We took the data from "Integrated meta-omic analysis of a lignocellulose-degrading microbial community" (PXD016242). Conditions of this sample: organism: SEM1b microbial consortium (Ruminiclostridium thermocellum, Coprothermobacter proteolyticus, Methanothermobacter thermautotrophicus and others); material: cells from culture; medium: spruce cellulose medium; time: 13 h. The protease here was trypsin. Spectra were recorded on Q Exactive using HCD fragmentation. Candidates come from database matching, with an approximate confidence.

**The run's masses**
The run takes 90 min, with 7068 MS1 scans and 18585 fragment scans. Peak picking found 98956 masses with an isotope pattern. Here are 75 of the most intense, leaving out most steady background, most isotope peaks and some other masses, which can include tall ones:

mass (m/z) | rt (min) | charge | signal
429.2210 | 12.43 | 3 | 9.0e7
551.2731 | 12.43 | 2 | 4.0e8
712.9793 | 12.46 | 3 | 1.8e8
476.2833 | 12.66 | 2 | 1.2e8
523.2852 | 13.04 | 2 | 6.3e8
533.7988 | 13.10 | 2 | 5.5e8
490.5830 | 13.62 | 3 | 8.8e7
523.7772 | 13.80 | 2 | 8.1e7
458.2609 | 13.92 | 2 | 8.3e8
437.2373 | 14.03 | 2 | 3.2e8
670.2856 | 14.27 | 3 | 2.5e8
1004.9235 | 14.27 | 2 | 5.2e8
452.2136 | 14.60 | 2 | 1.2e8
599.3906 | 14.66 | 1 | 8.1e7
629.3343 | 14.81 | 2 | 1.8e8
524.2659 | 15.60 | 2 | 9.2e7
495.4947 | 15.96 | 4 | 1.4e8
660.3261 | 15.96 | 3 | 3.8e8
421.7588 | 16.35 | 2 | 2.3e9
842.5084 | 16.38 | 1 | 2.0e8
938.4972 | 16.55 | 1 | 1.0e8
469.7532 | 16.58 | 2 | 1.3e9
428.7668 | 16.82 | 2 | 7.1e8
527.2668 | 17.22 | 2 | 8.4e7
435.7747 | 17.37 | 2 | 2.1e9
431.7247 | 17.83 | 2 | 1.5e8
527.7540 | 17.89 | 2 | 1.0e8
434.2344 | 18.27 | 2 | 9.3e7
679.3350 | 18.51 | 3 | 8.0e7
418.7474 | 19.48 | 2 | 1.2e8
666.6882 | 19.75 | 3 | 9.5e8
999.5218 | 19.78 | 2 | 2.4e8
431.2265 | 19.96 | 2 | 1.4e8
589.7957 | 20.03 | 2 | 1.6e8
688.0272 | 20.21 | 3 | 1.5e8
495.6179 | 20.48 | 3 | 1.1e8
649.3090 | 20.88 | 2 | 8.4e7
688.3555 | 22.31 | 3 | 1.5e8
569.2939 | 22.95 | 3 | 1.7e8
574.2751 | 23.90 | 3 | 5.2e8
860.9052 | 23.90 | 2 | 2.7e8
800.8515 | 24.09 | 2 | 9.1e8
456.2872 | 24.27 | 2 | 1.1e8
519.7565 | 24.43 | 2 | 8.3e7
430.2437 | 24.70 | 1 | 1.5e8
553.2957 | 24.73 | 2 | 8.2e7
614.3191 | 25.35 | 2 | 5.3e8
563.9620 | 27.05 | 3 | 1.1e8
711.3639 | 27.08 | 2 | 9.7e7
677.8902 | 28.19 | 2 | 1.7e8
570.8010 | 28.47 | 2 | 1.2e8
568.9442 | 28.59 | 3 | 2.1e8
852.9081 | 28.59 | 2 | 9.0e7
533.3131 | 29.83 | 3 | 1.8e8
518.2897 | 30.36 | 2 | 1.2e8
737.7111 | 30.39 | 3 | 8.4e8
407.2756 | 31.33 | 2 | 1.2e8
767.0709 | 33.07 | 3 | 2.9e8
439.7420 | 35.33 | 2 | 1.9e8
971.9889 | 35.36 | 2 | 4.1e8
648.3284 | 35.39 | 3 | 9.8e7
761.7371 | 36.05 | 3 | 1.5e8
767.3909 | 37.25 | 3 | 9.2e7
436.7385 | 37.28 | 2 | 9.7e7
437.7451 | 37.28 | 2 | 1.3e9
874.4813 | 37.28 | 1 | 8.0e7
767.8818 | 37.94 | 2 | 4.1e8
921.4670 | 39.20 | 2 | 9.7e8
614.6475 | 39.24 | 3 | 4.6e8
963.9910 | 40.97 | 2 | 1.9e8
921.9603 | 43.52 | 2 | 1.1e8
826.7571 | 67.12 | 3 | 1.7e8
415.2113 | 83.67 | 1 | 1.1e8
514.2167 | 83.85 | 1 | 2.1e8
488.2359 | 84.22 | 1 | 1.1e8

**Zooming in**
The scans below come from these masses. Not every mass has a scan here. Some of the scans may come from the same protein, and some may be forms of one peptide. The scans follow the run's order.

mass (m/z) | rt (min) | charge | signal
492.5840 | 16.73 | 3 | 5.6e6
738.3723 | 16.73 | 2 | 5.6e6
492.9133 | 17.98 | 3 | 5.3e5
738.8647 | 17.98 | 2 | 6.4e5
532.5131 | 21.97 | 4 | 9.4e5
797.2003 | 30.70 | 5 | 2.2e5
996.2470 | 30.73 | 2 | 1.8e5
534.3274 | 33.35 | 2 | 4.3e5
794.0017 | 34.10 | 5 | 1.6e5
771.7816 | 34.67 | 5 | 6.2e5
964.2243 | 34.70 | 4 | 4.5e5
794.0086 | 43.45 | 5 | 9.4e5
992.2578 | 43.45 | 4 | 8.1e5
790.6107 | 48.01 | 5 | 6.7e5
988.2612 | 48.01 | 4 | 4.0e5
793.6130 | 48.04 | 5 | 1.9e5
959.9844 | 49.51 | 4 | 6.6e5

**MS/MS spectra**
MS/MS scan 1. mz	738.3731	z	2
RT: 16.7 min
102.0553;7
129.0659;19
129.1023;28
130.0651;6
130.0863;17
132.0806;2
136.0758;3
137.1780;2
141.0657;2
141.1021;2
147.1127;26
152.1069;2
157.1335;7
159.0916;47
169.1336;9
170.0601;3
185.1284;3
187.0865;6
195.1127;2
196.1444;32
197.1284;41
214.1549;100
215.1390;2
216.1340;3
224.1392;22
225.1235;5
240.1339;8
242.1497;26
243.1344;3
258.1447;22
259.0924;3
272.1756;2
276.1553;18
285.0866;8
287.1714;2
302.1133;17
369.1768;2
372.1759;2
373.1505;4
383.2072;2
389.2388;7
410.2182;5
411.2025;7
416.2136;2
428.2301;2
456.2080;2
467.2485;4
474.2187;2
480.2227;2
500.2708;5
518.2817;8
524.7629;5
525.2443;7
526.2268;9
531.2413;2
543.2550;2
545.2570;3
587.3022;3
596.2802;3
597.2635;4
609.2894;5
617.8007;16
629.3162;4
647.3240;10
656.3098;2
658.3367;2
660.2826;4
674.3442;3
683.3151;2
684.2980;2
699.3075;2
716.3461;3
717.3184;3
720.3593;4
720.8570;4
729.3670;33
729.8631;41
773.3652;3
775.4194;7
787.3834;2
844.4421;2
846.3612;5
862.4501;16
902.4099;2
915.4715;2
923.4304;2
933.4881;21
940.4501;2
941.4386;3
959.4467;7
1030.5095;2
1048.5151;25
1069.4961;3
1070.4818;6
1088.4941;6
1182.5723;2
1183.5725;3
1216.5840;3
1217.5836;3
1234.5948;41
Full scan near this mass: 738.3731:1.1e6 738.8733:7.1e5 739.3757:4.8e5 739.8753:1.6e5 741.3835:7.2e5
Interpretation: QIWDASKEEIEK (almost certain)
Protein: Putative creatinine amidohydrolase (Cst_c10320, L7VIX2, Thermoclostridium stercorarium)
Marked peaks: 102.0553 [imm(E)], 129.1023 [y1-H2O], 130.0863 [y1-NH3], 147.1127 [y1], 159.0916 [imm(W)], 214.1549 [a2], 215.1390 [EI-CO internal], 216.1340 [SK internal], 224.1392 [b2-H2O], 225.1235 [b2-NH3], 242.1497 [b2], 243.1344 [EI internal], 258.1447 [y2-H2O], 259.0924 [EE internal], 276.1553 [y2], 287.1714 [ASK internal], 302.1133 [WD internal], 372.1759 [EEI internal], 373.1505 [WDA internal], 389.2388 [y3], 410.2182 [b3-H2O], 411.2025 [b3-NH3], 416.2136 [ASKE internal], 428.2301 [b3], 467.2485 [y8++], 474.2187 [SKEE internal], 500.2708 [y4-H2O], 518.2817 [y4], 524.7629 [y9++], 525.2443 [b4-H2O], 526.2268 [b4-NH3], 543.2550 [b4], 596.2802 [b5-H2O], 597.2635 [b5-NH3], 609.2894 [y10-NH3++], 617.8007 [y10++], 629.3162 [y5-H2O], 647.3240 [y5], 656.3098 [b11-H2O++], 674.3442 [y11++], 683.3151 [b6-H2O], 684.2980 [b6-NH3], 729.3670 [precursor-H2O++], 729.8631 [precursor-NH3++], 775.4194 [y6], 844.4421 [y7-H2O], 862.4501 [y7], 915.4715 [y8-H2O], 933.4881 [y8], 940.4501 [b8-H2O], 941.4386 [b8-NH3], 1030.5095 [y9-H2O], 1048.5151 [y9], 1069.4961 [b9-H2O], 1070.4818 [b9-NH3], 1182.5723 [b10-H2O], 1183.5725 [b10-NH3], 1216.5840 [y10-H2O], 1217.5836 [y10-H2O isotope], 1234.5948 [y10]

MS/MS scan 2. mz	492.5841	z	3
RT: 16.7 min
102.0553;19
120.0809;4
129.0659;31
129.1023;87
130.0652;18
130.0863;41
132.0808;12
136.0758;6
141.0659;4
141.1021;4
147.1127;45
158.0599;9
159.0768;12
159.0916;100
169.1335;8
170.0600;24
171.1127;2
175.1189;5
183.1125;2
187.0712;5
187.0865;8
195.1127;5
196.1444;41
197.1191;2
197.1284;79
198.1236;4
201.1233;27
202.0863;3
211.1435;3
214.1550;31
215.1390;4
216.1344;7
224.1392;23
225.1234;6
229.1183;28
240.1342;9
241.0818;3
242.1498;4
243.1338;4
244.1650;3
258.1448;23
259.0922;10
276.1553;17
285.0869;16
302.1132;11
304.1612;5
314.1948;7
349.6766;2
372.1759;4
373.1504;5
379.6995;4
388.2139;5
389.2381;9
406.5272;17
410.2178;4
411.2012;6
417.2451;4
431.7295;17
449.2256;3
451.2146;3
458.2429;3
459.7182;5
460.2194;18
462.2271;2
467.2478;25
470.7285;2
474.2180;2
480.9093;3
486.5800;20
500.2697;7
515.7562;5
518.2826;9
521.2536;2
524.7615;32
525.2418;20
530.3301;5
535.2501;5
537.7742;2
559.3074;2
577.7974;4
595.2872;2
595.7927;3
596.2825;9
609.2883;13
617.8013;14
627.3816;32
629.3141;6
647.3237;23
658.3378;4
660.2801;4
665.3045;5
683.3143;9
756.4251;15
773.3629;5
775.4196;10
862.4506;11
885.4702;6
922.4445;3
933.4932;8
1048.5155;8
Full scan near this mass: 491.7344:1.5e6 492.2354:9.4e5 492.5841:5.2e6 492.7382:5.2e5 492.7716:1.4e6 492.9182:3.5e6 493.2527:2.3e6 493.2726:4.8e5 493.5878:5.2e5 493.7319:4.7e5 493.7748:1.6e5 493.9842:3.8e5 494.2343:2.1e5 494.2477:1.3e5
The same neutral mass as scan 1, in a different charge state and at about the same time. Recurring here: that scan's y5, y6, y7, y8, y8++, y9, y9++ and y10++.
Interpretation: QIWDASKEEIEK (almost certain)
Protein: Putative creatinine amidohydrolase (Cst_c10320, L7VIX2, Thermoclostridium stercorarium)
Marked peaks: 102.0553 [imm(E)], 129.1023 [y1-H2O], 130.0863 [y1-NH3], 141.0659 [AS-H2O internal], 147.1127 [y1], 159.0768 [AS internal], 159.0916 [imm(W)], 187.0712 [DA internal], 198.1236 [SK-H2O internal], 214.1550 [a2], 215.1390 [EI-CO internal], 216.1344 [SK internal], 224.1392 [b2-H2O], 225.1234 [b2-NH3], 241.0818 [EE-H2O internal], 242.1498 [b2], 243.1338 [EI internal], 258.1448 [y2-H2O], 259.0922 [EE internal], 276.1553 [y2], 302.1132 [WD internal], 372.1759 [EEI internal], 373.1504 [WDA internal], 379.6995 [y6-NH3++], 388.2139 [y6++], 389.2381 [y3], 410.2178 [b3-H2O], 411.2012 [b3-NH3], 431.7295 [y7++], 458.2429 [y8-H2O++], 467.2478 [y8++], 470.7285 [b8-H2O++], 474.2180 [SKEE internal], 486.5800 [precursor-H2O+++], 500.2697 [y4-H2O], 515.7562 [y9-H2O++], 518.2826 [y4], 524.7615 [y9++], 525.2418 [b4-H2O], 535.2501 [b9-H2O++], 596.2825 [b5-H2O], 609.2883 [y10-NH3++], 617.8013 [y10++], 629.3141 [y5-H2O], 647.3237 [y5], 683.3143 [b6-H2O], 775.4196 [y6], 862.4506 [y7], 933.4932 [y8], 1048.5155 [y9]
Another precursor seems to contribute: VEEPLIER/2 at m/z 492.77, with 175.1189 [y1], 229.1183 [b2], 304.1612 [y2], 417.2451 [y3], 530.3301 [y4], 627.3816 [y5], 756.4251 [y6], 885.4702 [y7]

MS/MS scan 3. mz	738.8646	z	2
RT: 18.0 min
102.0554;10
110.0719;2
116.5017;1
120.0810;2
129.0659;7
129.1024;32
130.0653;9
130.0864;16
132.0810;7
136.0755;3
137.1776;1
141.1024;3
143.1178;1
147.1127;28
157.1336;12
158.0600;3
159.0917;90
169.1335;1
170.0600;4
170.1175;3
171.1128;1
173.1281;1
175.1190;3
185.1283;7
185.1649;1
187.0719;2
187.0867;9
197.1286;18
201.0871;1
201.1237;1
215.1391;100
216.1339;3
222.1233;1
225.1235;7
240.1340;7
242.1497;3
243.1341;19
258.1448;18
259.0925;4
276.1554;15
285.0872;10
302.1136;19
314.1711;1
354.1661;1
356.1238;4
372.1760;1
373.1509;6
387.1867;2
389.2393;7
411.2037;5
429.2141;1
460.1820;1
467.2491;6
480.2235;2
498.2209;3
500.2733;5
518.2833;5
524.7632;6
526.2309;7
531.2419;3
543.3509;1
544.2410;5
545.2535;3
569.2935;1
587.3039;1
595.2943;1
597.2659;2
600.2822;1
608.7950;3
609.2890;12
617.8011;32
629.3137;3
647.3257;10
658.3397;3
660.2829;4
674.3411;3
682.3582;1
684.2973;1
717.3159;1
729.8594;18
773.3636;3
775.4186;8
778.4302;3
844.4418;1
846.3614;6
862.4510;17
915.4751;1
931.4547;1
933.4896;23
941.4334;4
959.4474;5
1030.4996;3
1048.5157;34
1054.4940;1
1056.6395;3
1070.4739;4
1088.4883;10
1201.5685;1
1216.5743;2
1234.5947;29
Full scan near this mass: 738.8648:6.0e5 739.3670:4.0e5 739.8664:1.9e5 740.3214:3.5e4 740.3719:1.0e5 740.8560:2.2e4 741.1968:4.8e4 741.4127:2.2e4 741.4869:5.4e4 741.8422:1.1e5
Relative to scan 1, this peptide measures about 0.98 Da heavier. The peaks in common include that scan's y7, y8, y8++, y9, y9++, y10, y10++ and y11++. Shifted by that mass: scan 1's b2 to 243.1341, b3 to 429.2141, b4 to 544.2410.
Interpretation: Q[Deamidated]IWDASKEEIEK (almost certain)
Protein: Putative creatinine amidohydrolase (Cst_c10320, L7VIX2, Thermoclostridium stercorarium)
Marked peaks: 102.0554 [a1], 129.1024 [y1-H2O], 130.0864 [y1-NH3], 147.1127 [y1], 159.0917 [imm(W)], 187.0719 [DA internal], 215.1391 [a2], 216.1339 [SK internal], 225.1235 [b2-H2O], 243.1341 [b2], 258.1448 [y2-H2O], 259.0925 [EE internal], 276.1554 [y2], 302.1136 [WD internal], 354.1661 [EEI-H2O internal], 372.1760 [EEI internal], 373.1509 [WDA internal], 387.1867 [KEE internal], 389.2393 [y3], 411.2037 [b3-H2O], 429.2141 [b3], 460.1820 [WDAS internal], 467.2491 [y8++], 480.2235 [b8++], 500.2733 [y4-H2O], 518.2833 [y4], 524.7632 [y9++], 526.2309 [b4-H2O], 544.2410 [b4], 597.2659 [b5-H2O], 608.7950 [y10-H2O++], 609.2890 [y10-NH3++], 617.8011 [y10++], 629.3137 [y5-H2O], 647.3257 [y5], 674.3411 [y11++], 684.2973 [b6-H2O], 729.8594 [precursor-H2O++], 775.4186 [y6], 844.4418 [y7-H2O], 862.4510 [y7], 915.4751 [y8-H2O], 931.4547 [a8], 933.4896 [y8], 941.4334 [b8-H2O], 959.4474 [b8], 1030.4996 [y9-H2O], 1048.5157 [y9], 1070.4739 [b9-H2O], 1088.4883 [b9], 1201.5685 [b10], 1216.5743 [y10-H2O], 1234.5947 [y10]

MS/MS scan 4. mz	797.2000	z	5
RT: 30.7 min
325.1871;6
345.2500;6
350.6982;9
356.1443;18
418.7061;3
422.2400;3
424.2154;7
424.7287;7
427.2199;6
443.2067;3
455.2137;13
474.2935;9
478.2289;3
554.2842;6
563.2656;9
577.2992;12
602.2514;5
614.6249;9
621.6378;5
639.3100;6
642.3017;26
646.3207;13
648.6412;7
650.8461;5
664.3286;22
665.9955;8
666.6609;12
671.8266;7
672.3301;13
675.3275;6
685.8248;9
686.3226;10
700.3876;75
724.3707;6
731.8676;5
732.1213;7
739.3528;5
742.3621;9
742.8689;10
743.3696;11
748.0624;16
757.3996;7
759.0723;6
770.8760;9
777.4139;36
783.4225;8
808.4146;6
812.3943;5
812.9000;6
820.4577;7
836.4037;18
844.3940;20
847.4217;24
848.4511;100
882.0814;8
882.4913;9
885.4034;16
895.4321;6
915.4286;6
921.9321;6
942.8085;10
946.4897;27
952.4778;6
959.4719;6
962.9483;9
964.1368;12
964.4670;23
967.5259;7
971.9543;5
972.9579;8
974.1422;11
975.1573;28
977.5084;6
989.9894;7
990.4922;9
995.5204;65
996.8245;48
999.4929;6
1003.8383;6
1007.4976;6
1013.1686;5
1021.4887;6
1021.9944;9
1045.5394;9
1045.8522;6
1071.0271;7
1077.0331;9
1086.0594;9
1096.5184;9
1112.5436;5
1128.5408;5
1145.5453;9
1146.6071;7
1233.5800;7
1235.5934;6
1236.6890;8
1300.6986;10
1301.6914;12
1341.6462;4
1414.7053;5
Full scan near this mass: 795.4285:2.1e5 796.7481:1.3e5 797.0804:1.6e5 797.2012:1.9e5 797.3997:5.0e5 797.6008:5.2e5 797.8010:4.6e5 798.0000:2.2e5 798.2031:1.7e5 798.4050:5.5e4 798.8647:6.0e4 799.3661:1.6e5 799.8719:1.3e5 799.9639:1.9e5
Interpretation: KGYEVSLAFPPLN[Deamidated]YGGHPYHHLGMPGTIVM[Oxidation]PEEVVK via the M+1 peak (more likely than not) / KGYEVSLAFPPLNYGGHPYHHLGMPGTIVM[Oxidation]PEEVVK via the M+2 peak (less likely)
Protein: Putative creatinine amidohydrolase (Cst_c10320, L7VIX2, Thermoclostridium stercorarium)
Marked peaks, assuming the first: 345.2500 [y3], 350.6982 [y6++], 356.1443 [PEE internal], 424.2154 [y7++], 424.7287 [b8++], 455.2137 [PEEV internal], 474.2935 [y4], 478.2289 [b4], 554.2842 [PEEVV internal], 577.2992 [b5], 646.3207 [b6-H2O], 664.3286 [b6], 700.3876 [y6], 743.3696 [y14-NH3++], 777.4139 [b7], 783.4225 [y7-CH4SO], 820.4577 [a8], 847.4217 [y7], 848.4511 [b8], 882.4913 [y8-CH4SO], 946.4897 [y8], 967.5259 [a9], 977.5084 [b9-H2O], 995.5204 [b9]

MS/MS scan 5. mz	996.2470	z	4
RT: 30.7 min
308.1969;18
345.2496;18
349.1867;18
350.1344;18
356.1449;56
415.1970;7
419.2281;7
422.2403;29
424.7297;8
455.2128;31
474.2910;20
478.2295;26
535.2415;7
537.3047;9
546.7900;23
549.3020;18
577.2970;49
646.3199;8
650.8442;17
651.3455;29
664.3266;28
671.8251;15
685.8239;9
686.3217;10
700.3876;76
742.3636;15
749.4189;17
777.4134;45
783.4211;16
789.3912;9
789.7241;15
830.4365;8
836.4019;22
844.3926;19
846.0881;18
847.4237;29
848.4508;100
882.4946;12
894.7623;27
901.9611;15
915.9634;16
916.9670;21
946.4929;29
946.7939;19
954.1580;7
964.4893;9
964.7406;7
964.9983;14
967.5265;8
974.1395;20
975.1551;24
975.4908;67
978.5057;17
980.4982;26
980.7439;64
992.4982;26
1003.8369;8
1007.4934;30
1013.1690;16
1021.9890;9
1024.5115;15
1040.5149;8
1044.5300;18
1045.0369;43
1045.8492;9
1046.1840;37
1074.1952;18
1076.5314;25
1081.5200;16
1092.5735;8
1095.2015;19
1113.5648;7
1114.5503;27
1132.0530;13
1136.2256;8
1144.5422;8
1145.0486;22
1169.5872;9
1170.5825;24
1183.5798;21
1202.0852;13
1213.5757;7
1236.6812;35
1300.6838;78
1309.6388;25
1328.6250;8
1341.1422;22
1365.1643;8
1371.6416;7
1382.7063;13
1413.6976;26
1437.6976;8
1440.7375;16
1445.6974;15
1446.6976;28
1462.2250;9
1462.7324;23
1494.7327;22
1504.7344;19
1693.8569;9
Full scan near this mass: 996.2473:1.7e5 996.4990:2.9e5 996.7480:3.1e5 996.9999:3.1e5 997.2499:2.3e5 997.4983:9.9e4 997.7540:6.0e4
Interpretation: KGYEVSLAFPPLNYGGHPYHHLGMPGTIVM[Oxidation]PEEVVK via the M+2 peak (highly likely)
Protein: Putative creatinine amidohydrolase (Cst_c10320, L7VIX2, Thermoclostridium stercorarium)
Marked peaks: 308.1969 [PPL internal], 345.2496 [y3], 349.1867 [b3], 350.1344 [GYE internal], 356.1449 [PEE internal], 419.2281 [SLAF internal], 422.2403 [PPLN internal], 424.7297 [b8++], 455.2128 [PEEV internal], 474.2910 [y4], 478.2295 [b4], 535.2415 [HPYH internal], 546.7900 [b10++], 549.3020 [a5], 577.2970 [b5], 646.3199 [b6-H2O], 664.3266 [b6], 700.3876 [y6], 749.4189 [a7], 777.4134 [b7], 783.4211 [y7-CH4SO], 830.4365 [b8-H2O], 847.4237 [y7], 848.4508 [b8], 882.4946 [y8-CH4SO], 915.9634 [b17++], 946.4929 [y8], 964.4893 [b18++], 964.9983 [b18++ isotope], 1092.5735 [b10], 1114.5503 [b20++], 1693.8569 [b16]

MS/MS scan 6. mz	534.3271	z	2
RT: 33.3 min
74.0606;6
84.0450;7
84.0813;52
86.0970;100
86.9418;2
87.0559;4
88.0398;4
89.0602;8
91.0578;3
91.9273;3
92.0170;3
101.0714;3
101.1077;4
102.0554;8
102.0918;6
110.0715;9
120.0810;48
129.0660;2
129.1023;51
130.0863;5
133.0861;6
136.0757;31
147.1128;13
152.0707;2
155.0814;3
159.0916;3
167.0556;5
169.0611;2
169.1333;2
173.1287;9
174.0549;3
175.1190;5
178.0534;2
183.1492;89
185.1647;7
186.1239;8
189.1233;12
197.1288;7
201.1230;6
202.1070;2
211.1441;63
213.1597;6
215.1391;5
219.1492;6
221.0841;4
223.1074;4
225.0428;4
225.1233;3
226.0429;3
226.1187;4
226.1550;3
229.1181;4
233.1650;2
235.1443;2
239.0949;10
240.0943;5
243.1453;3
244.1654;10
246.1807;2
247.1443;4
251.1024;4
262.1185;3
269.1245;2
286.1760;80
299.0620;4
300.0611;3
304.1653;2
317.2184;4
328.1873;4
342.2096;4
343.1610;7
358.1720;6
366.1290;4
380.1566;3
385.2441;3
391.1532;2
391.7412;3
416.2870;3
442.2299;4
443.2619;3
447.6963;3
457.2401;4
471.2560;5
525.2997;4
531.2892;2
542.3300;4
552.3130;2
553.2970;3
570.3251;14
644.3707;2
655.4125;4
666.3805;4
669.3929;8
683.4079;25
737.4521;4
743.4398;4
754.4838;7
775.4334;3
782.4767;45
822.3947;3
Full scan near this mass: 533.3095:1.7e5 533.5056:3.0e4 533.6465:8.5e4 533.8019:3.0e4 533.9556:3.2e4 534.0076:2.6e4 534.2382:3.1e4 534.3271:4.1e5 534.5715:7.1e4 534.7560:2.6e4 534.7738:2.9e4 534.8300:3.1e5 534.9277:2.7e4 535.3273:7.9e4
Interpretation: KNDIVLVPIG (almost certain)
Protein: Putative creatinine amidohydrolase (Cst_c10320, L7VIX2, Thermoclostridium stercorarium)
Marked peaks: 84.0813 [imm(K-NH3)], 86.0970 [imm(L/I)], 87.0559 [imm(N)], 88.0398 [imm(D)], 101.1077 [a1], 189.1233 [y2], 226.1187 [b2-NH3], 243.1453 [b2], 286.1760 [y3], 328.1873 [DIV internal], 342.2096 [b6++], 343.1610 [NDI internal], 358.1720 [b3], 385.2441 [y4], 391.7412 [b7++], 442.2299 [NDIV internal], 443.2619 [a4], 471.2560 [b4], 542.3300 [a5], 552.3130 [b5-H2O], 553.2970 [b5-NH3], 570.3251 [b5], 655.4125 [a6], 666.3805 [b6-NH3], 683.4079 [b6], 754.4838 [a7], 782.4767 [b7]

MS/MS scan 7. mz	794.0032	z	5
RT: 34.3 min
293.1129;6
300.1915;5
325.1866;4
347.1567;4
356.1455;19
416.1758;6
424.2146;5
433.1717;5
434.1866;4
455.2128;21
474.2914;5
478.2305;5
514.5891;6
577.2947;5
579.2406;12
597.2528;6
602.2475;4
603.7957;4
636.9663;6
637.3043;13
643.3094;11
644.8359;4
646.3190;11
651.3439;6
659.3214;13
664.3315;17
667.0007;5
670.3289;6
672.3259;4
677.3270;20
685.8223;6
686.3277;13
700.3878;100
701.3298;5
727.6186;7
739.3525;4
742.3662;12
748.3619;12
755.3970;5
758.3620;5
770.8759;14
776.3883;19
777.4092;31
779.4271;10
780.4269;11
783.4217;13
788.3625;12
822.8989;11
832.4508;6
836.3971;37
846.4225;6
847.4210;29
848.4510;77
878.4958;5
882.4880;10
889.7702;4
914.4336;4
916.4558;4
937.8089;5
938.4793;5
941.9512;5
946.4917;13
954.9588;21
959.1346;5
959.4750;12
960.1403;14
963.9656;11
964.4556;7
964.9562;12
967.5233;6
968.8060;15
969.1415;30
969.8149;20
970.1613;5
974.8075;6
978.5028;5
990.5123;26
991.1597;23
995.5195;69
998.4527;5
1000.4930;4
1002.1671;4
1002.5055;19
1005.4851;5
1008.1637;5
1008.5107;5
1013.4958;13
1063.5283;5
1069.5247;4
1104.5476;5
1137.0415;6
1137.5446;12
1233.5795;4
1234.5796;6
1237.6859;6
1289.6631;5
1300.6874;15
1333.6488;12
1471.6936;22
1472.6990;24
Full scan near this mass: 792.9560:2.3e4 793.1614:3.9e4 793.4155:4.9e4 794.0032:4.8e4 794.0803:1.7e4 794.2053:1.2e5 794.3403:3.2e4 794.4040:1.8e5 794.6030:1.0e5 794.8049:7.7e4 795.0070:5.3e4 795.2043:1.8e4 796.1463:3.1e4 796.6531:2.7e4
Interpretation: KGYEVSLAFPPLN[Deamidated]YGGHPYHHLGMPGTIVMPEEVVK via the M+1 peak (more likely than not) / KGYEVSLAFPPLNYGGHPYHHLGMPGTIVMPEEVVK via the M+2 peak (less likely)
Protein: Putative creatinine amidohydrolase (Cst_c10320, L7VIX2, Thermoclostridium stercorarium)
Marked peaks, assuming the first: 300.1915 [VSL internal], 356.1455 [PEE internal], 455.2128 [PEEV internal], 474.2914 [y4], 478.2305 [b4], 577.2947 [b5], 643.3094 [PPLN[Deamidated]YG internal], 646.3190 [b6-H2O], 664.3315 [b6], 700.3878 [y6], 777.4092 [b7], 848.4510 [b8], 889.7702 [b24+++], 916.4558 [b17++], 967.5233 [a9], 974.8075 [b27+++], 978.5028 [b9-NH3], 995.5195 [b9], 1063.5283 [y29+++]

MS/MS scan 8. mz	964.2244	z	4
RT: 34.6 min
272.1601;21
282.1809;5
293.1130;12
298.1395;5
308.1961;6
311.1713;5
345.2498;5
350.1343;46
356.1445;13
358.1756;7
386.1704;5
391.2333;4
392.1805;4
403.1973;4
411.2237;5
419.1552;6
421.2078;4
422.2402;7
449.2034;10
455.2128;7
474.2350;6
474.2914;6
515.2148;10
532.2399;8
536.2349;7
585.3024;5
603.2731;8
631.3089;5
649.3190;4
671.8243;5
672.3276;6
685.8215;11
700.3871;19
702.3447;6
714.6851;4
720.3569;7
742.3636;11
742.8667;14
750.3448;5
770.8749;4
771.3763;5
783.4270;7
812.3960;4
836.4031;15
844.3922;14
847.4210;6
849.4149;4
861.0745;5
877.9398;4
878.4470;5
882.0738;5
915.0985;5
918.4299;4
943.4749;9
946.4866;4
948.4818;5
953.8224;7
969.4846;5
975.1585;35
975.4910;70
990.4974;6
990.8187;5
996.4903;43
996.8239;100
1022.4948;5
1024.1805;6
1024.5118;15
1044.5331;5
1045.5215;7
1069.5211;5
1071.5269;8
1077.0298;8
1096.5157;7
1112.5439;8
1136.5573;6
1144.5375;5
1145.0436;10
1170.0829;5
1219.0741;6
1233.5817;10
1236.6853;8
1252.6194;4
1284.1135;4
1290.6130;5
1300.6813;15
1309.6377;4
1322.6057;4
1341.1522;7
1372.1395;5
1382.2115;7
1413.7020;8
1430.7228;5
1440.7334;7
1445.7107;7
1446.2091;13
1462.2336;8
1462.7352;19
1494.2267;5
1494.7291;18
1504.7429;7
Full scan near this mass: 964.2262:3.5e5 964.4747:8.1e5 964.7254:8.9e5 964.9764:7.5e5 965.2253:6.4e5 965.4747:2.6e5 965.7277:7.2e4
Interpretation: GYEVSLAFPPLN[Deamidated]YGGHPYHHLGMPGTIVM[Oxidation]PEEVVK via the M+1 peak (more likely than not) / GYEVSLAFPPLNYGGHPYHHLGMPGTIVM[Oxidation]PEEVVK via the M+2 peak (less likely)
Protein: Putative creatinine amidohydrolase (Cst_c10320, L7VIX2, Thermoclostridium stercorarium)
Marked peaks, assuming the first: 345.2498 [y3], 350.1343 [b3], 421.2078 [a4], 449.2034 [b4], 474.2914 [y4], 536.2349 [b5], 631.3089 [b6-H2O], 649.3190 [b6], 700.3871 [y6], 702.3447 [b7-H2O], 720.3569 [b7], 783.4270 [y7-CH4SO], 847.4210 [y7], 849.4149 [b8-H2O], 946.4866 [y8], 1494.7291 [b28-H2O++]

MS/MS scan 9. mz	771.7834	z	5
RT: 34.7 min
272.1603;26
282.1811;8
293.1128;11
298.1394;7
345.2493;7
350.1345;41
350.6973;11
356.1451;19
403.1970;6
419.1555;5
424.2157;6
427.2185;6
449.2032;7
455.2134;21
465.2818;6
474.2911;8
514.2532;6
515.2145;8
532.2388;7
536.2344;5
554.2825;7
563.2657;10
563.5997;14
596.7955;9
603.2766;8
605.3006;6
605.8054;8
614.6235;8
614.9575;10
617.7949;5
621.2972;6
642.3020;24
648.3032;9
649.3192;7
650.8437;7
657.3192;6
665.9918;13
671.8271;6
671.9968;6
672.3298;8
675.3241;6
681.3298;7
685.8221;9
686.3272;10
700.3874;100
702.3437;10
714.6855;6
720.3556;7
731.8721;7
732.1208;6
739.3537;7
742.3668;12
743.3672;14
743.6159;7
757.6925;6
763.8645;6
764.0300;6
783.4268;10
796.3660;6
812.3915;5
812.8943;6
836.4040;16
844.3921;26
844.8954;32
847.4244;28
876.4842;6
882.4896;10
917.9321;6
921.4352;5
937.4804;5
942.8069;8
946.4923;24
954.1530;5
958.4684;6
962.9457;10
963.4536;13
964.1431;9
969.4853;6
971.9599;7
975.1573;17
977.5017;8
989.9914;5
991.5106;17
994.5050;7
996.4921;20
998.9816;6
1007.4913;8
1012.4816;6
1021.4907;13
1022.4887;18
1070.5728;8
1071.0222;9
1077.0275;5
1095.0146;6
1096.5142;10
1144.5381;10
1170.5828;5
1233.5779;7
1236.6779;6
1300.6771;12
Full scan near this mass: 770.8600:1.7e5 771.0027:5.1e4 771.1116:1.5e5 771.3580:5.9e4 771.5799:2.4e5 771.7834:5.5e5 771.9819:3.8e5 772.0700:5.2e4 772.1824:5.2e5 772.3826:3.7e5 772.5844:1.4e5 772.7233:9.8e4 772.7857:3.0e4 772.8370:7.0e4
Interpretation: GYEVSLAFPPLN[Deamidated]YGGHPYHHLGMPGTIVM[Oxidation]PEEVVK via the M+2 peak (more likely than not) / GYEVSLAFPPLNYGGHPYHHLGMPGTIVM[Oxidation]PEEVVK via the M+3 peak (less likely)
Protein: Putative creatinine amidohydrolase (Cst_c10320, L7VIX2, Thermoclostridium stercorarium)
Marked peaks, assuming the first: 272.1603 [SLA internal], 345.2493 [y3], 350.1345 [b3], 350.6973 [y6++], 356.1451 [PEE internal], 424.2157 [y7++], 449.2032 [b4], 455.2134 [PEEV internal], 474.2911 [y4], 536.2344 [b5], 554.2825 [PEEVV internal], 603.2766 [PLN[Deamidated]YGG internal], 649.3192 [b6], 700.3874 [y6], 702.3437 [b7-H2O], 720.3556 [b7], 743.3672 [y14-NH3++], 783.4268 [y7-CH4SO], 847.4244 [y7], 882.4896 [y8-CH4SO], 946.4923 [y8]

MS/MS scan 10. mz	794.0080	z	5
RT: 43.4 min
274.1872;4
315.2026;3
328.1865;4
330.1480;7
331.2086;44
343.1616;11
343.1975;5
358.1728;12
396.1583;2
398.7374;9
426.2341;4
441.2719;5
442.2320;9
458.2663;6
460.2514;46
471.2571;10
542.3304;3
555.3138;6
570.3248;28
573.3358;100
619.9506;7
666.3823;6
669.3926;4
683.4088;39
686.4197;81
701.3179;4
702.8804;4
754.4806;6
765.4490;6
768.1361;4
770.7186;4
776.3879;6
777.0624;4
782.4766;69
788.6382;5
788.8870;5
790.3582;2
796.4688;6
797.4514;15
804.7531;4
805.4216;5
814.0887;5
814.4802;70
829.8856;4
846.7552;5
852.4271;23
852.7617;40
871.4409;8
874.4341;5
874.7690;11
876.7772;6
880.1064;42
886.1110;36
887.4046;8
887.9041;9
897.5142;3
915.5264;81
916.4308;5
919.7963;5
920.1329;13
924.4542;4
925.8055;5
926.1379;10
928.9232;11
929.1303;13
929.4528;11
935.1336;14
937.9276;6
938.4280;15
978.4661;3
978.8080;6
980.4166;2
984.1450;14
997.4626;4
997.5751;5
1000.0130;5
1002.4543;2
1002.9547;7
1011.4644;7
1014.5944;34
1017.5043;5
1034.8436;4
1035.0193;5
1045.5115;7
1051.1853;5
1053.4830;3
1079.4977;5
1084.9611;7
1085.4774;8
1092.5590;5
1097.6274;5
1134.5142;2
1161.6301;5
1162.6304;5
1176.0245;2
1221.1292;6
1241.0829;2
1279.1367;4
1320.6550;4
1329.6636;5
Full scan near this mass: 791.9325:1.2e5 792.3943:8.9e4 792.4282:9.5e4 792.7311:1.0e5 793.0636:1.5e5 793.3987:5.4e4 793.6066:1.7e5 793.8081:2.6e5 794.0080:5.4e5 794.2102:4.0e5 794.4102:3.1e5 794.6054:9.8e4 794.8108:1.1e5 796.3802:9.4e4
Interpretation: KNDIVLVPIGC[Carbamidomethyl]TEN[Deamidated]HGLHANSGLDTFM[Oxidation]VTQILEGVR via the M+1 peak (less likely) / KNDIVLVPIGC[Carbamidomethyl]TENHGLHANSGLDTFM[Oxidation]VTQILEGVR via the M+2 peak (less likely) / KNDIVLVPIGC[Carbamidomethyl]TENHGLHAN[Deamidated]SGLDTFM[Oxidation]VTQILEGVR via the M+1 peak (less likely)
Protein: Putative creatinine amidohydrolase (Cst_c10320, L7VIX2, Thermoclostridium stercorarium)
Marked peaks, assuming the first: 274.1872 [y2], 328.1865 [DIV internal], 331.2086 [y3], 343.1616 [NDI internal], 343.1975 [TQI internal], 358.1728 [b3], 396.1583 [TFM[Oxidation] internal], 398.7374 [y7-H2O++], 441.2719 [DIVL internal], 442.2320 [NDIV internal], 458.2663 [y8++], 460.2514 [y4], 471.2571 [b4], 542.3304 [a5], 570.3248 [b5], 573.3358 [y5], 666.3823 [b6-NH3], 669.3926 [y6-NH3], 683.4088 [b6], 686.4197 [y6], 754.4806 [a7], 765.4490 [b7-NH3], 782.4766 [b7], 796.4688 [y7-H2O], 797.4514 [y7-NH3], 814.4802 [y7], 852.7617 [b24+++], 897.5142 [y8-H2O], 915.5264 [y8], 997.5751 [y9-NH3], 1000.0130 [b18++], 1014.5944 [y9], 1017.5043 [b28+++], 1051.1853 [b29+++], 1097.6274 [y10-CH4SO], 1161.6301 [y10], 1162.6304 [y10 isotope]

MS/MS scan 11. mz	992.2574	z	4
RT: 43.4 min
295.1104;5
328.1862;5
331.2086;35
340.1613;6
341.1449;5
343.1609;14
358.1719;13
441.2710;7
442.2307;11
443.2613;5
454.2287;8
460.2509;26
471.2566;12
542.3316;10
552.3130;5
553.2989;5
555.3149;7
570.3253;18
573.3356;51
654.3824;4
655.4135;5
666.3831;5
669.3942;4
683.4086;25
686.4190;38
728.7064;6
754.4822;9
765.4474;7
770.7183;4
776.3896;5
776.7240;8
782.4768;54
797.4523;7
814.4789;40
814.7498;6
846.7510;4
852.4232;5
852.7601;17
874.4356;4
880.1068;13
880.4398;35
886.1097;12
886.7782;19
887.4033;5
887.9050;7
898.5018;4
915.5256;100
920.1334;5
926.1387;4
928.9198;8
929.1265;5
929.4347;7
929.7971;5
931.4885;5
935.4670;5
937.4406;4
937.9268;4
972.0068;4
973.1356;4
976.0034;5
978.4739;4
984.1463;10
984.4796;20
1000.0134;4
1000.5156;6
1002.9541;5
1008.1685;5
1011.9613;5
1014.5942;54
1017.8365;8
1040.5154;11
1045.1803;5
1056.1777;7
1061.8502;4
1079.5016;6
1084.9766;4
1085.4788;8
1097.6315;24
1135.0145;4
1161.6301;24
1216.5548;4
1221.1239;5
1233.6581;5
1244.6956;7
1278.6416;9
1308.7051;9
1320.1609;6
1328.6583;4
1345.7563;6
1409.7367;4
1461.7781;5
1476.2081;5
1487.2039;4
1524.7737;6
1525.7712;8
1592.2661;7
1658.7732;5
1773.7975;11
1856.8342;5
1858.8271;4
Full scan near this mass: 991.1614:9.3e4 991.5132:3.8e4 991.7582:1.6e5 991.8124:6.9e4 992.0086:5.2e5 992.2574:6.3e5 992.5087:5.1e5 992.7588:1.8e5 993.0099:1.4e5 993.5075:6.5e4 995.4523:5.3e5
Interpretation: KNDIVLVPIGC[Carbamidomethyl]TEN[Deamidated]HGLHANSGLDTFM[Oxidation]VTQILEGVR via the M+1 peak (about even) / KNDIVLVPIGC[Carbamidomethyl]TENHGLHAN[Deamidated]SGLDTFM[Oxidation]VTQILEGVR via the M+1 peak (about even)
Protein: Putative creatinine amidohydrolase (Cst_c10320, L7VIX2, Thermoclostridium stercorarium)
Marked peaks, assuming the first: 295.1104 [FM[Oxidation] internal], 328.1862 [DIV internal], 331.2086 [y3], 340.1613 [b3-H2O], 341.1449 [b3-NH3], 343.1609 [NDI internal], 358.1719 [b3], 441.2710 [DIVL internal], 442.2307 [NDIV internal], 443.2613 [a4], 454.2287 [b4-NH3], 460.2509 [y4], 471.2566 [b4], 542.3316 [a5], 552.3130 [b5-H2O], 553.2989 [b5-NH3], 570.3253 [b5], 573.3356 [y5], 655.4135 [a6], 666.3831 [b6-NH3], 669.3942 [y6-NH3], 683.4086 [b6], 686.4190 [y6], 728.7064 [b20+++], 754.4822 [a7], 765.4474 [b7-NH3], 776.7240 [b22+++], 782.4768 [b7], 797.4523 [y7-NH3], 814.4789 [y7], 852.7601 [b24+++], 898.5018 [y8-NH3], 915.5256 [y8], 931.4885 [b17++], 935.4670 [b26+++], 976.0034 [precursor-CH4SO++++], 984.4796 [b27+++], 1000.0134 [b18++], 1000.5156 [b18++ isotope], 1014.5942 [y9], 1061.8502 [y29+++], 1097.6315 [y10-CH4SO], 1161.6301 [y10], 1221.1239 [b23++], 1244.6956 [y11-CH4SO], 1278.6416 [b24++], 1308.7051 [y11], 1320.1609 [b25-H2O++], 1345.7563 [y12-CH4SO], 1409.7367 [y12], 1476.2081 [b27++], 1487.2039 [y27++], 1524.7737 [y13], 1525.7712 [y13 isotope], 1592.2661 [y29++]

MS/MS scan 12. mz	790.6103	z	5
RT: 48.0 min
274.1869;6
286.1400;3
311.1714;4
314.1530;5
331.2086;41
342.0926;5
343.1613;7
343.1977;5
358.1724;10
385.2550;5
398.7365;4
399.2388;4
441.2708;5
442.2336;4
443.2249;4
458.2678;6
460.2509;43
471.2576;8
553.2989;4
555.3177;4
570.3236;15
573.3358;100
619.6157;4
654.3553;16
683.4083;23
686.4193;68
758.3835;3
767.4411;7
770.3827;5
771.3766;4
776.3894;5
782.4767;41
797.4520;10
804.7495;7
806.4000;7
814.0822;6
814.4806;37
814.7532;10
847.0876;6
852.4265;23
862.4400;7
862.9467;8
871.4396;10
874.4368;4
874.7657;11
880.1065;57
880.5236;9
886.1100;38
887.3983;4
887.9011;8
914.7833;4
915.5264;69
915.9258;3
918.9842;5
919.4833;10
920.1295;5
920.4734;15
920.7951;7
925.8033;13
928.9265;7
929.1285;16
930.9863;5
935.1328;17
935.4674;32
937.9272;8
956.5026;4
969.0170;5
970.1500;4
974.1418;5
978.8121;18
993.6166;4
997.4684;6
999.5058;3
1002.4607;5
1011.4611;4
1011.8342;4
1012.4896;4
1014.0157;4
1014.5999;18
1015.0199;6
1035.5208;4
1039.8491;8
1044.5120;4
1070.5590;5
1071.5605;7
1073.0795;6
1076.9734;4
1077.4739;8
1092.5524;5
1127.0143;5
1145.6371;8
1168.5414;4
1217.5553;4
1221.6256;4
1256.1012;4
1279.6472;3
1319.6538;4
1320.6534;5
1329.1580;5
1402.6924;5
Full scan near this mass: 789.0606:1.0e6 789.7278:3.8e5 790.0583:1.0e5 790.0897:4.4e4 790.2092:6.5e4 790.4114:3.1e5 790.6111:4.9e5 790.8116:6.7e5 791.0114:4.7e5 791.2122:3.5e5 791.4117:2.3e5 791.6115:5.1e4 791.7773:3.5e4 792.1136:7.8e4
Interpretation: KNDIVLVPIGC[Carbamidomethyl]TENHGLHANSGLDTFMVTQILEGVR via the M+1 peak (about even) / KNDIVLVPIGC[Carbamidomethyl]TENHGLHAN[Deamidated]SGLDTFMVTQILEGVR (less likely) / KNDIVLVPIGC[Carbamidomethyl]TEN[Deamidated]HGLHANSGLDTFMVTQILEGVR (less likely)
Protein: Putative creatinine amidohydrolase (Cst_c10320, L7VIX2, Thermoclostridium stercorarium)
Marked peaks, assuming the first: 274.1869 [y2], 286.1400 [GLD internal], 331.2086 [y3], 343.1613 [NDI internal], 343.1977 [TQI internal], 358.1724 [b3], 398.7365 [y7-H2O++], 399.2388 [y7-H2O++ isotope], 441.2708 [DIVL internal], 443.2249 [y4-NH3], 458.2678 [y8++], 460.2509 [y4], 471.2576 [b4], 553.2989 [b5-NH3], 570.3236 [b5], 573.3358 [y5], 683.4083 [b6], 686.4193 [y6], 776.3894 [b22+++], 782.4767 [b7], 797.4520 [y7-NH3], 814.0822 [b23+++], 814.4806 [y7], 852.4265 [b24+++], 874.4368 [b16++], 880.1065 [y24+++], 886.1100 [b25+++], 915.5264 [y8], 930.9863 [b17++], 935.1328 [b26+++], 935.4674 [b26+++ isotope], 978.8121 [b27+++], 999.5058 [b18++], 1011.8342 [b28+++], 1014.5999 [y9], 1035.5208 [y19-H2O++], 1092.5524 [y20-NH3++], 1145.6371 [y10], 1319.6538 [y24++]

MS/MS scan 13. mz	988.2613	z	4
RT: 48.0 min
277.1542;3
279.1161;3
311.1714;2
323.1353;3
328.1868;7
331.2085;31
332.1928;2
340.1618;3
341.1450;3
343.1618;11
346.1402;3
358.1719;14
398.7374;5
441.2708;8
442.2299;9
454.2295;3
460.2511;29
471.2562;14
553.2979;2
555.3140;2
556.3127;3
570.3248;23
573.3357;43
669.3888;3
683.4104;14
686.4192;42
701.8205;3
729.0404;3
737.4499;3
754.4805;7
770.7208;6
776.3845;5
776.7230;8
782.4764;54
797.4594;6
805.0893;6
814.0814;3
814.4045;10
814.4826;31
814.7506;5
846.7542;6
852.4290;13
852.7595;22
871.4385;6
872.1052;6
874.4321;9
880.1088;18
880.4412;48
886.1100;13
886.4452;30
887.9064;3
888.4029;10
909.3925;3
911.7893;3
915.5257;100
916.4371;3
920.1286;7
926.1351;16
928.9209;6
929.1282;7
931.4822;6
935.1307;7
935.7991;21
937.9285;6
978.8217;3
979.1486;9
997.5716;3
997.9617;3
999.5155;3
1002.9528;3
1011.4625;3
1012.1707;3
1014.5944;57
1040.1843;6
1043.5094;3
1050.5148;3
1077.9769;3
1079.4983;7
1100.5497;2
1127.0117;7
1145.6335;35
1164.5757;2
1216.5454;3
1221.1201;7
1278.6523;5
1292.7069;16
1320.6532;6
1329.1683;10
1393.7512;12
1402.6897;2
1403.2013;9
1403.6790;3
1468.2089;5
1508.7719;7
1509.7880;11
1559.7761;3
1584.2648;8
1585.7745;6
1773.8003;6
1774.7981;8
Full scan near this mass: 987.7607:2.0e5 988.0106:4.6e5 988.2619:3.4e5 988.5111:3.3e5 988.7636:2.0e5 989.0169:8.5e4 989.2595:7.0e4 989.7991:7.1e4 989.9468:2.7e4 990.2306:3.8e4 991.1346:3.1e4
Interpretation: KNDIVLVPIGC[Carbamidomethyl]TENHGLHAN[Deamidated]SGLDTFMVTQILEGVR via the M+1 peak (more likely than not) / KNDIVLVPIGC[Carbamidomethyl]TEN[Deamidated]HGLHANSGLDTFMVTQILEGVR via the M+1 peak (less likely)
Protein: Putative creatinine amidohydrolase (Cst_c10320, L7VIX2, Thermoclostridium stercorarium)
Marked peaks, assuming the first: 277.1542 [b5-NH3++], 279.1161 [FM internal], 328.1868 [DIV internal], 331.2085 [y3], 340.1618 [b3-H2O], 341.1450 [b3-NH3], 343.1618 [NDI internal], 358.1719 [b3], 398.7374 [y7-H2O++], 441.2708 [DIVL internal], 442.2299 [NDIV internal], 454.2295 [b4-NH3], 460.2511 [y4], 471.2562 [b4], 553.2979 [b5-NH3], 556.3127 [y5-NH3], 570.3248 [b5], 573.3357 [y5], 669.3888 [y6-NH3], 683.4104 [b6], 686.4192 [y6], 754.4805 [a7], 776.7230 [b22+++], 782.4764 [b7], 797.4594 [y7-NH3], 814.4826 [y7], 852.7595 [b24+++], 880.4412 [y24+++], 886.4452 [b25+++], 915.5257 [y8], 979.1486 [b27+++], 997.5716 [y9-NH3], 999.5155 [b18++], 1012.1707 [b28+++], 1014.5944 [y9], 1145.6335 [y10], 1164.5757 [b22++], 1221.1201 [b23++], 1292.7069 [y11], 1320.6532 [b25-NH3++], 1393.7512 [y12], 1402.6897 [b26++], 1403.2013 [b26++ isotope], 1468.2089 [b27++], 1508.7719 [y13], 1509.7880 [y13 isotope], 1584.2648 [y29++]

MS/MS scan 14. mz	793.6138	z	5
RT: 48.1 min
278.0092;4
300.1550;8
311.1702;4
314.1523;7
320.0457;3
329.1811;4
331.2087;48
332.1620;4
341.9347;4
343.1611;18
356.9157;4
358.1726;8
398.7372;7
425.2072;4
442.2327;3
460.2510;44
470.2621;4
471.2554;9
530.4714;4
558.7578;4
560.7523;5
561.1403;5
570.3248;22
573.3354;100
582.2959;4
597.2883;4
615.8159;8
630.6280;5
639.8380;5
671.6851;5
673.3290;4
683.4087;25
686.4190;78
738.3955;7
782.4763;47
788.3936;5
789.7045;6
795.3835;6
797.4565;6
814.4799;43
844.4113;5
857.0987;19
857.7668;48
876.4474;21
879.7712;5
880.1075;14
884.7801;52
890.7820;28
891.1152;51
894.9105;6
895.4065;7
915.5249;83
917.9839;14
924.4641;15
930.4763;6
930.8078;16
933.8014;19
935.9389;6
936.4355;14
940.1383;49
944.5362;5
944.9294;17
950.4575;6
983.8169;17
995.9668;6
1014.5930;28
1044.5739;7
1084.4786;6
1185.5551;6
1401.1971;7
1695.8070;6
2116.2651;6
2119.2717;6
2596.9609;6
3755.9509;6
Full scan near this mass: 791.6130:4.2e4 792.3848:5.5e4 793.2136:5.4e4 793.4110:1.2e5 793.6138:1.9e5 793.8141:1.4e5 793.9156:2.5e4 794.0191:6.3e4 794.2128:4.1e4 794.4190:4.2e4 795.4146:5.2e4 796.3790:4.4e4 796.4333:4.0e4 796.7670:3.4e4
Compared with scan 6, this peptide measures about 2896.39 Da heavier. Shared peaks include that scan's b3, b4, b5, b6 and b7.
Interpretation: KNDIVLVPIGC[Carbamidomethyl]TENHGLHANSGLDTFM[Oxidation]VTQILEGVR (highly likely)
Protein: Putative creatinine amidohydrolase (Cst_c10320, L7VIX2, Thermoclostridium stercorarium)
Marked peaks: 300.1550 [LEG internal], 311.1702 [VTQ-H2O internal], 329.1811 [VTQ internal], 331.2087 [y3], 343.1611 [NDI internal], 358.1726 [b3], 398.7372 [y7-H2O++], 442.2327 [NDIV internal], 460.2510 [y4], 471.2554 [b4], 570.3248 [b5], 573.3354 [y5], 683.4087 [b6], 686.4190 [y6], 782.4763 [b7], 797.4565 [y7-NH3], 814.4799 [y7], 915.5249 [y8], 1014.5930 [y9]

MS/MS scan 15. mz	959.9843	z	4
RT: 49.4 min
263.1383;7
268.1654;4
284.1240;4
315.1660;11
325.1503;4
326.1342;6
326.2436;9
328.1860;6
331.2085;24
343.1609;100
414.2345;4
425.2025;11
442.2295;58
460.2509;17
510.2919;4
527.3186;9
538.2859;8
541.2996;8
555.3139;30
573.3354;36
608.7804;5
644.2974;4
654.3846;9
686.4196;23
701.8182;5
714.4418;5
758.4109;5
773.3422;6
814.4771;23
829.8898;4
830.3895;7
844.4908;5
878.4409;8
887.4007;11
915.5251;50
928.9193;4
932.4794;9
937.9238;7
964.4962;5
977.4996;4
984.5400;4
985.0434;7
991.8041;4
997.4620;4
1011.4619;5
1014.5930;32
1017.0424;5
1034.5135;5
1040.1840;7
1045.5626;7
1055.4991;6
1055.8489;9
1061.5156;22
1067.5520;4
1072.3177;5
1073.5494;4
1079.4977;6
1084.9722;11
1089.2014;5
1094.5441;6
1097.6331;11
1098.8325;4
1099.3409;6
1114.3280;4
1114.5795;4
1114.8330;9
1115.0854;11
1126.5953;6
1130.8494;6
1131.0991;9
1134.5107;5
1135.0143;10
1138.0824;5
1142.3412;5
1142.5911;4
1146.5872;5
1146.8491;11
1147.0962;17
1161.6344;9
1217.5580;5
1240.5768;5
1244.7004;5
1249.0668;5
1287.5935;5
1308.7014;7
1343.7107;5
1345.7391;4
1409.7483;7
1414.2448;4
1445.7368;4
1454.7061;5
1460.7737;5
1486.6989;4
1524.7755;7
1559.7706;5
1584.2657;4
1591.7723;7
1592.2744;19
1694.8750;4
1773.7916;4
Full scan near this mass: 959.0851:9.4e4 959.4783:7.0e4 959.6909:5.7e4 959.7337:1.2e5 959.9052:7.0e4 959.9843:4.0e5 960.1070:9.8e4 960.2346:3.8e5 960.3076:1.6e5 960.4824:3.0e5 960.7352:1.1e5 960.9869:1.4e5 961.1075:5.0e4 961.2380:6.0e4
Interpretation: NDIVLVPIGC[Carbamidomethyl]TENHGLHANSGLDTFM[Oxidation]VTQILEGVR via the M+1 peak (highly likely) / NDIVLVPIGC[Carbamidomethyl]TENHGLHAN[Deamidated]SGLDTFM[Oxidation]VTQILEGVR (less likely)
Protein: Putative creatinine amidohydrolase (Cst_c10320, L7VIX2, Thermoclostridium stercorarium)
Marked peaks, assuming the first: 268.1654 [PIG internal], 315.1660 [a3], 325.1503 [b3-H2O], 326.1342 [b3-NH3], 326.2436 [IVL internal], 328.1860 [DIV internal], 331.2085 [y3], 343.1609 [b3], 414.2345 [a4], 425.2025 [b4-NH3], 442.2295 [b4], 460.2509 [y4], 527.3186 [a5], 538.2859 [b5-NH3], 555.3139 [b5], 573.3354 [y5], 654.3846 [b6], 686.4196 [y6], 814.4771 [y7], 915.5251 [y8], 1014.5930 [y9], 1061.5156 [y29+++], 1094.5441 [y30+++], 1097.6331 [y10-CH4SO], 1161.6344 [y10], 1244.7004 [y11-CH4SO], 1308.7014 [y11], 1345.7391 [y12-CH4SO], 1409.7483 [y12], 1454.7061 [y27-CH4SO++], 1460.7737 [y13-CH4SO], 1486.6989 [y27++], 1524.7755 [y13], 1559.7706 [y29-CH4SO++], 1591.7723 [y29++], 1592.2744 [y29++ isotope], 1694.8750 [y15]

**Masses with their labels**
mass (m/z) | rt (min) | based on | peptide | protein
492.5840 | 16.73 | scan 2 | QIWDASKEEIEK | Putative creatinine amidohydrolase (L7VIX2)
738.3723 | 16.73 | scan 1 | QIWDASKEEIEK | Putative creatinine amidohydrolase (L7VIX2)
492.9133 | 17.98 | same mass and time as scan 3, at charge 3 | Q[Deamidated]IWDASKEEIEK | Putative creatinine amidohydrolase (L7VIX2)
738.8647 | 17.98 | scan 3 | Q[Deamidated]IWDASKEEIEK | Putative creatinine amidohydrolase (L7VIX2)
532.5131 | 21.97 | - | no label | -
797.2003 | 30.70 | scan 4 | KGYEVSLAFPPLN[Deamidated]YGGHPYHHLGMPGTIVM[Oxidation]PEEVVK via the M+1 peak (uncertain) | Putative creatinine amidohydrolase (L7VIX2)
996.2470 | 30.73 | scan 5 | KGYEVSLAFPPLNYGGHPYHHLGMPGTIVM[Oxidation]PEEVVK via the M+2 peak | Putative creatinine amidohydrolase (L7VIX2)
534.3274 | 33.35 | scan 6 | KNDIVLVPIG | Putative creatinine amidohydrolase (L7VIX2)
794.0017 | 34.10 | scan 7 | KGYEVSLAFPPLN[Deamidated]YGGHPYHHLGMPGTIVMPEEVVK via the M+1 peak (uncertain) | Putative creatinine amidohydrolase (L7VIX2)
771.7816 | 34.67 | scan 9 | GYEVSLAFPPLN[Deamidated]YGGHPYHHLGMPGTIVM[Oxidation]PEEVVK via the M+2 peak (uncertain) | Putative creatinine amidohydrolase (L7VIX2)
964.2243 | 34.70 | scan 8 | GYEVSLAFPPLN[Deamidated]YGGHPYHHLGMPGTIVM[Oxidation]PEEVVK via the M+1 peak (uncertain) | Putative creatinine amidohydrolase (L7VIX2)
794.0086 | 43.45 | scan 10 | KNDIVLVPIGC[Carbamidomethyl]TEN[Deamidated]HGLHANSGLDTFM[Oxidation]VTQILEGVR via the M+1 peak (uncertain) | Putative creatinine amidohydrolase (L7VIX2)
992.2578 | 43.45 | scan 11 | KNDIVLVPIGC[Carbamidomethyl]TEN[Deamidated]HGLHANSGLDTFM[Oxidation]VTQILEGVR via the M+1 peak (uncertain) | Putative creatinine amidohydrolase (L7VIX2)
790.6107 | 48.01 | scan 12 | KNDIVLVPIGC[Carbamidomethyl]TENHGLHANSGLDTFMVTQILEGVR via the M+1 peak (uncertain) | Putative creatinine amidohydrolase (L7VIX2)
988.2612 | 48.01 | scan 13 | KNDIVLVPIGC[Carbamidomethyl]TENHGLHAN[Deamidated]SGLDTFMVTQILEGVR via the M+1 peak (uncertain) | Putative creatinine amidohydrolase (L7VIX2)
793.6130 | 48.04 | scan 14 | KNDIVLVPIGC[Carbamidomethyl]TENHGLHANSGLDTFM[Oxidation]VTQILEGVR | Putative creatinine amidohydrolase (L7VIX2)
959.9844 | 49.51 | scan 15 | NDIVLVPIGC[Carbamidomethyl]TENHGLHANSGLDTFM[Oxidation]VTQILEGVR via the M+1 peak | Putative creatinine amidohydrolase (L7VIX2)

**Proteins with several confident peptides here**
- Scans 1, 2, 3, 4, 5, 6, 7, 8, 9, 10, 11, 12, 13, 14 and 15: 6 peptides of Putative creatinine amidohydrolase (Cst_c10320, L7VIX2, Thermoclostridium stercorarium). These scans cover residues 29-40, 74-109 and 115-150 of its 372 residues.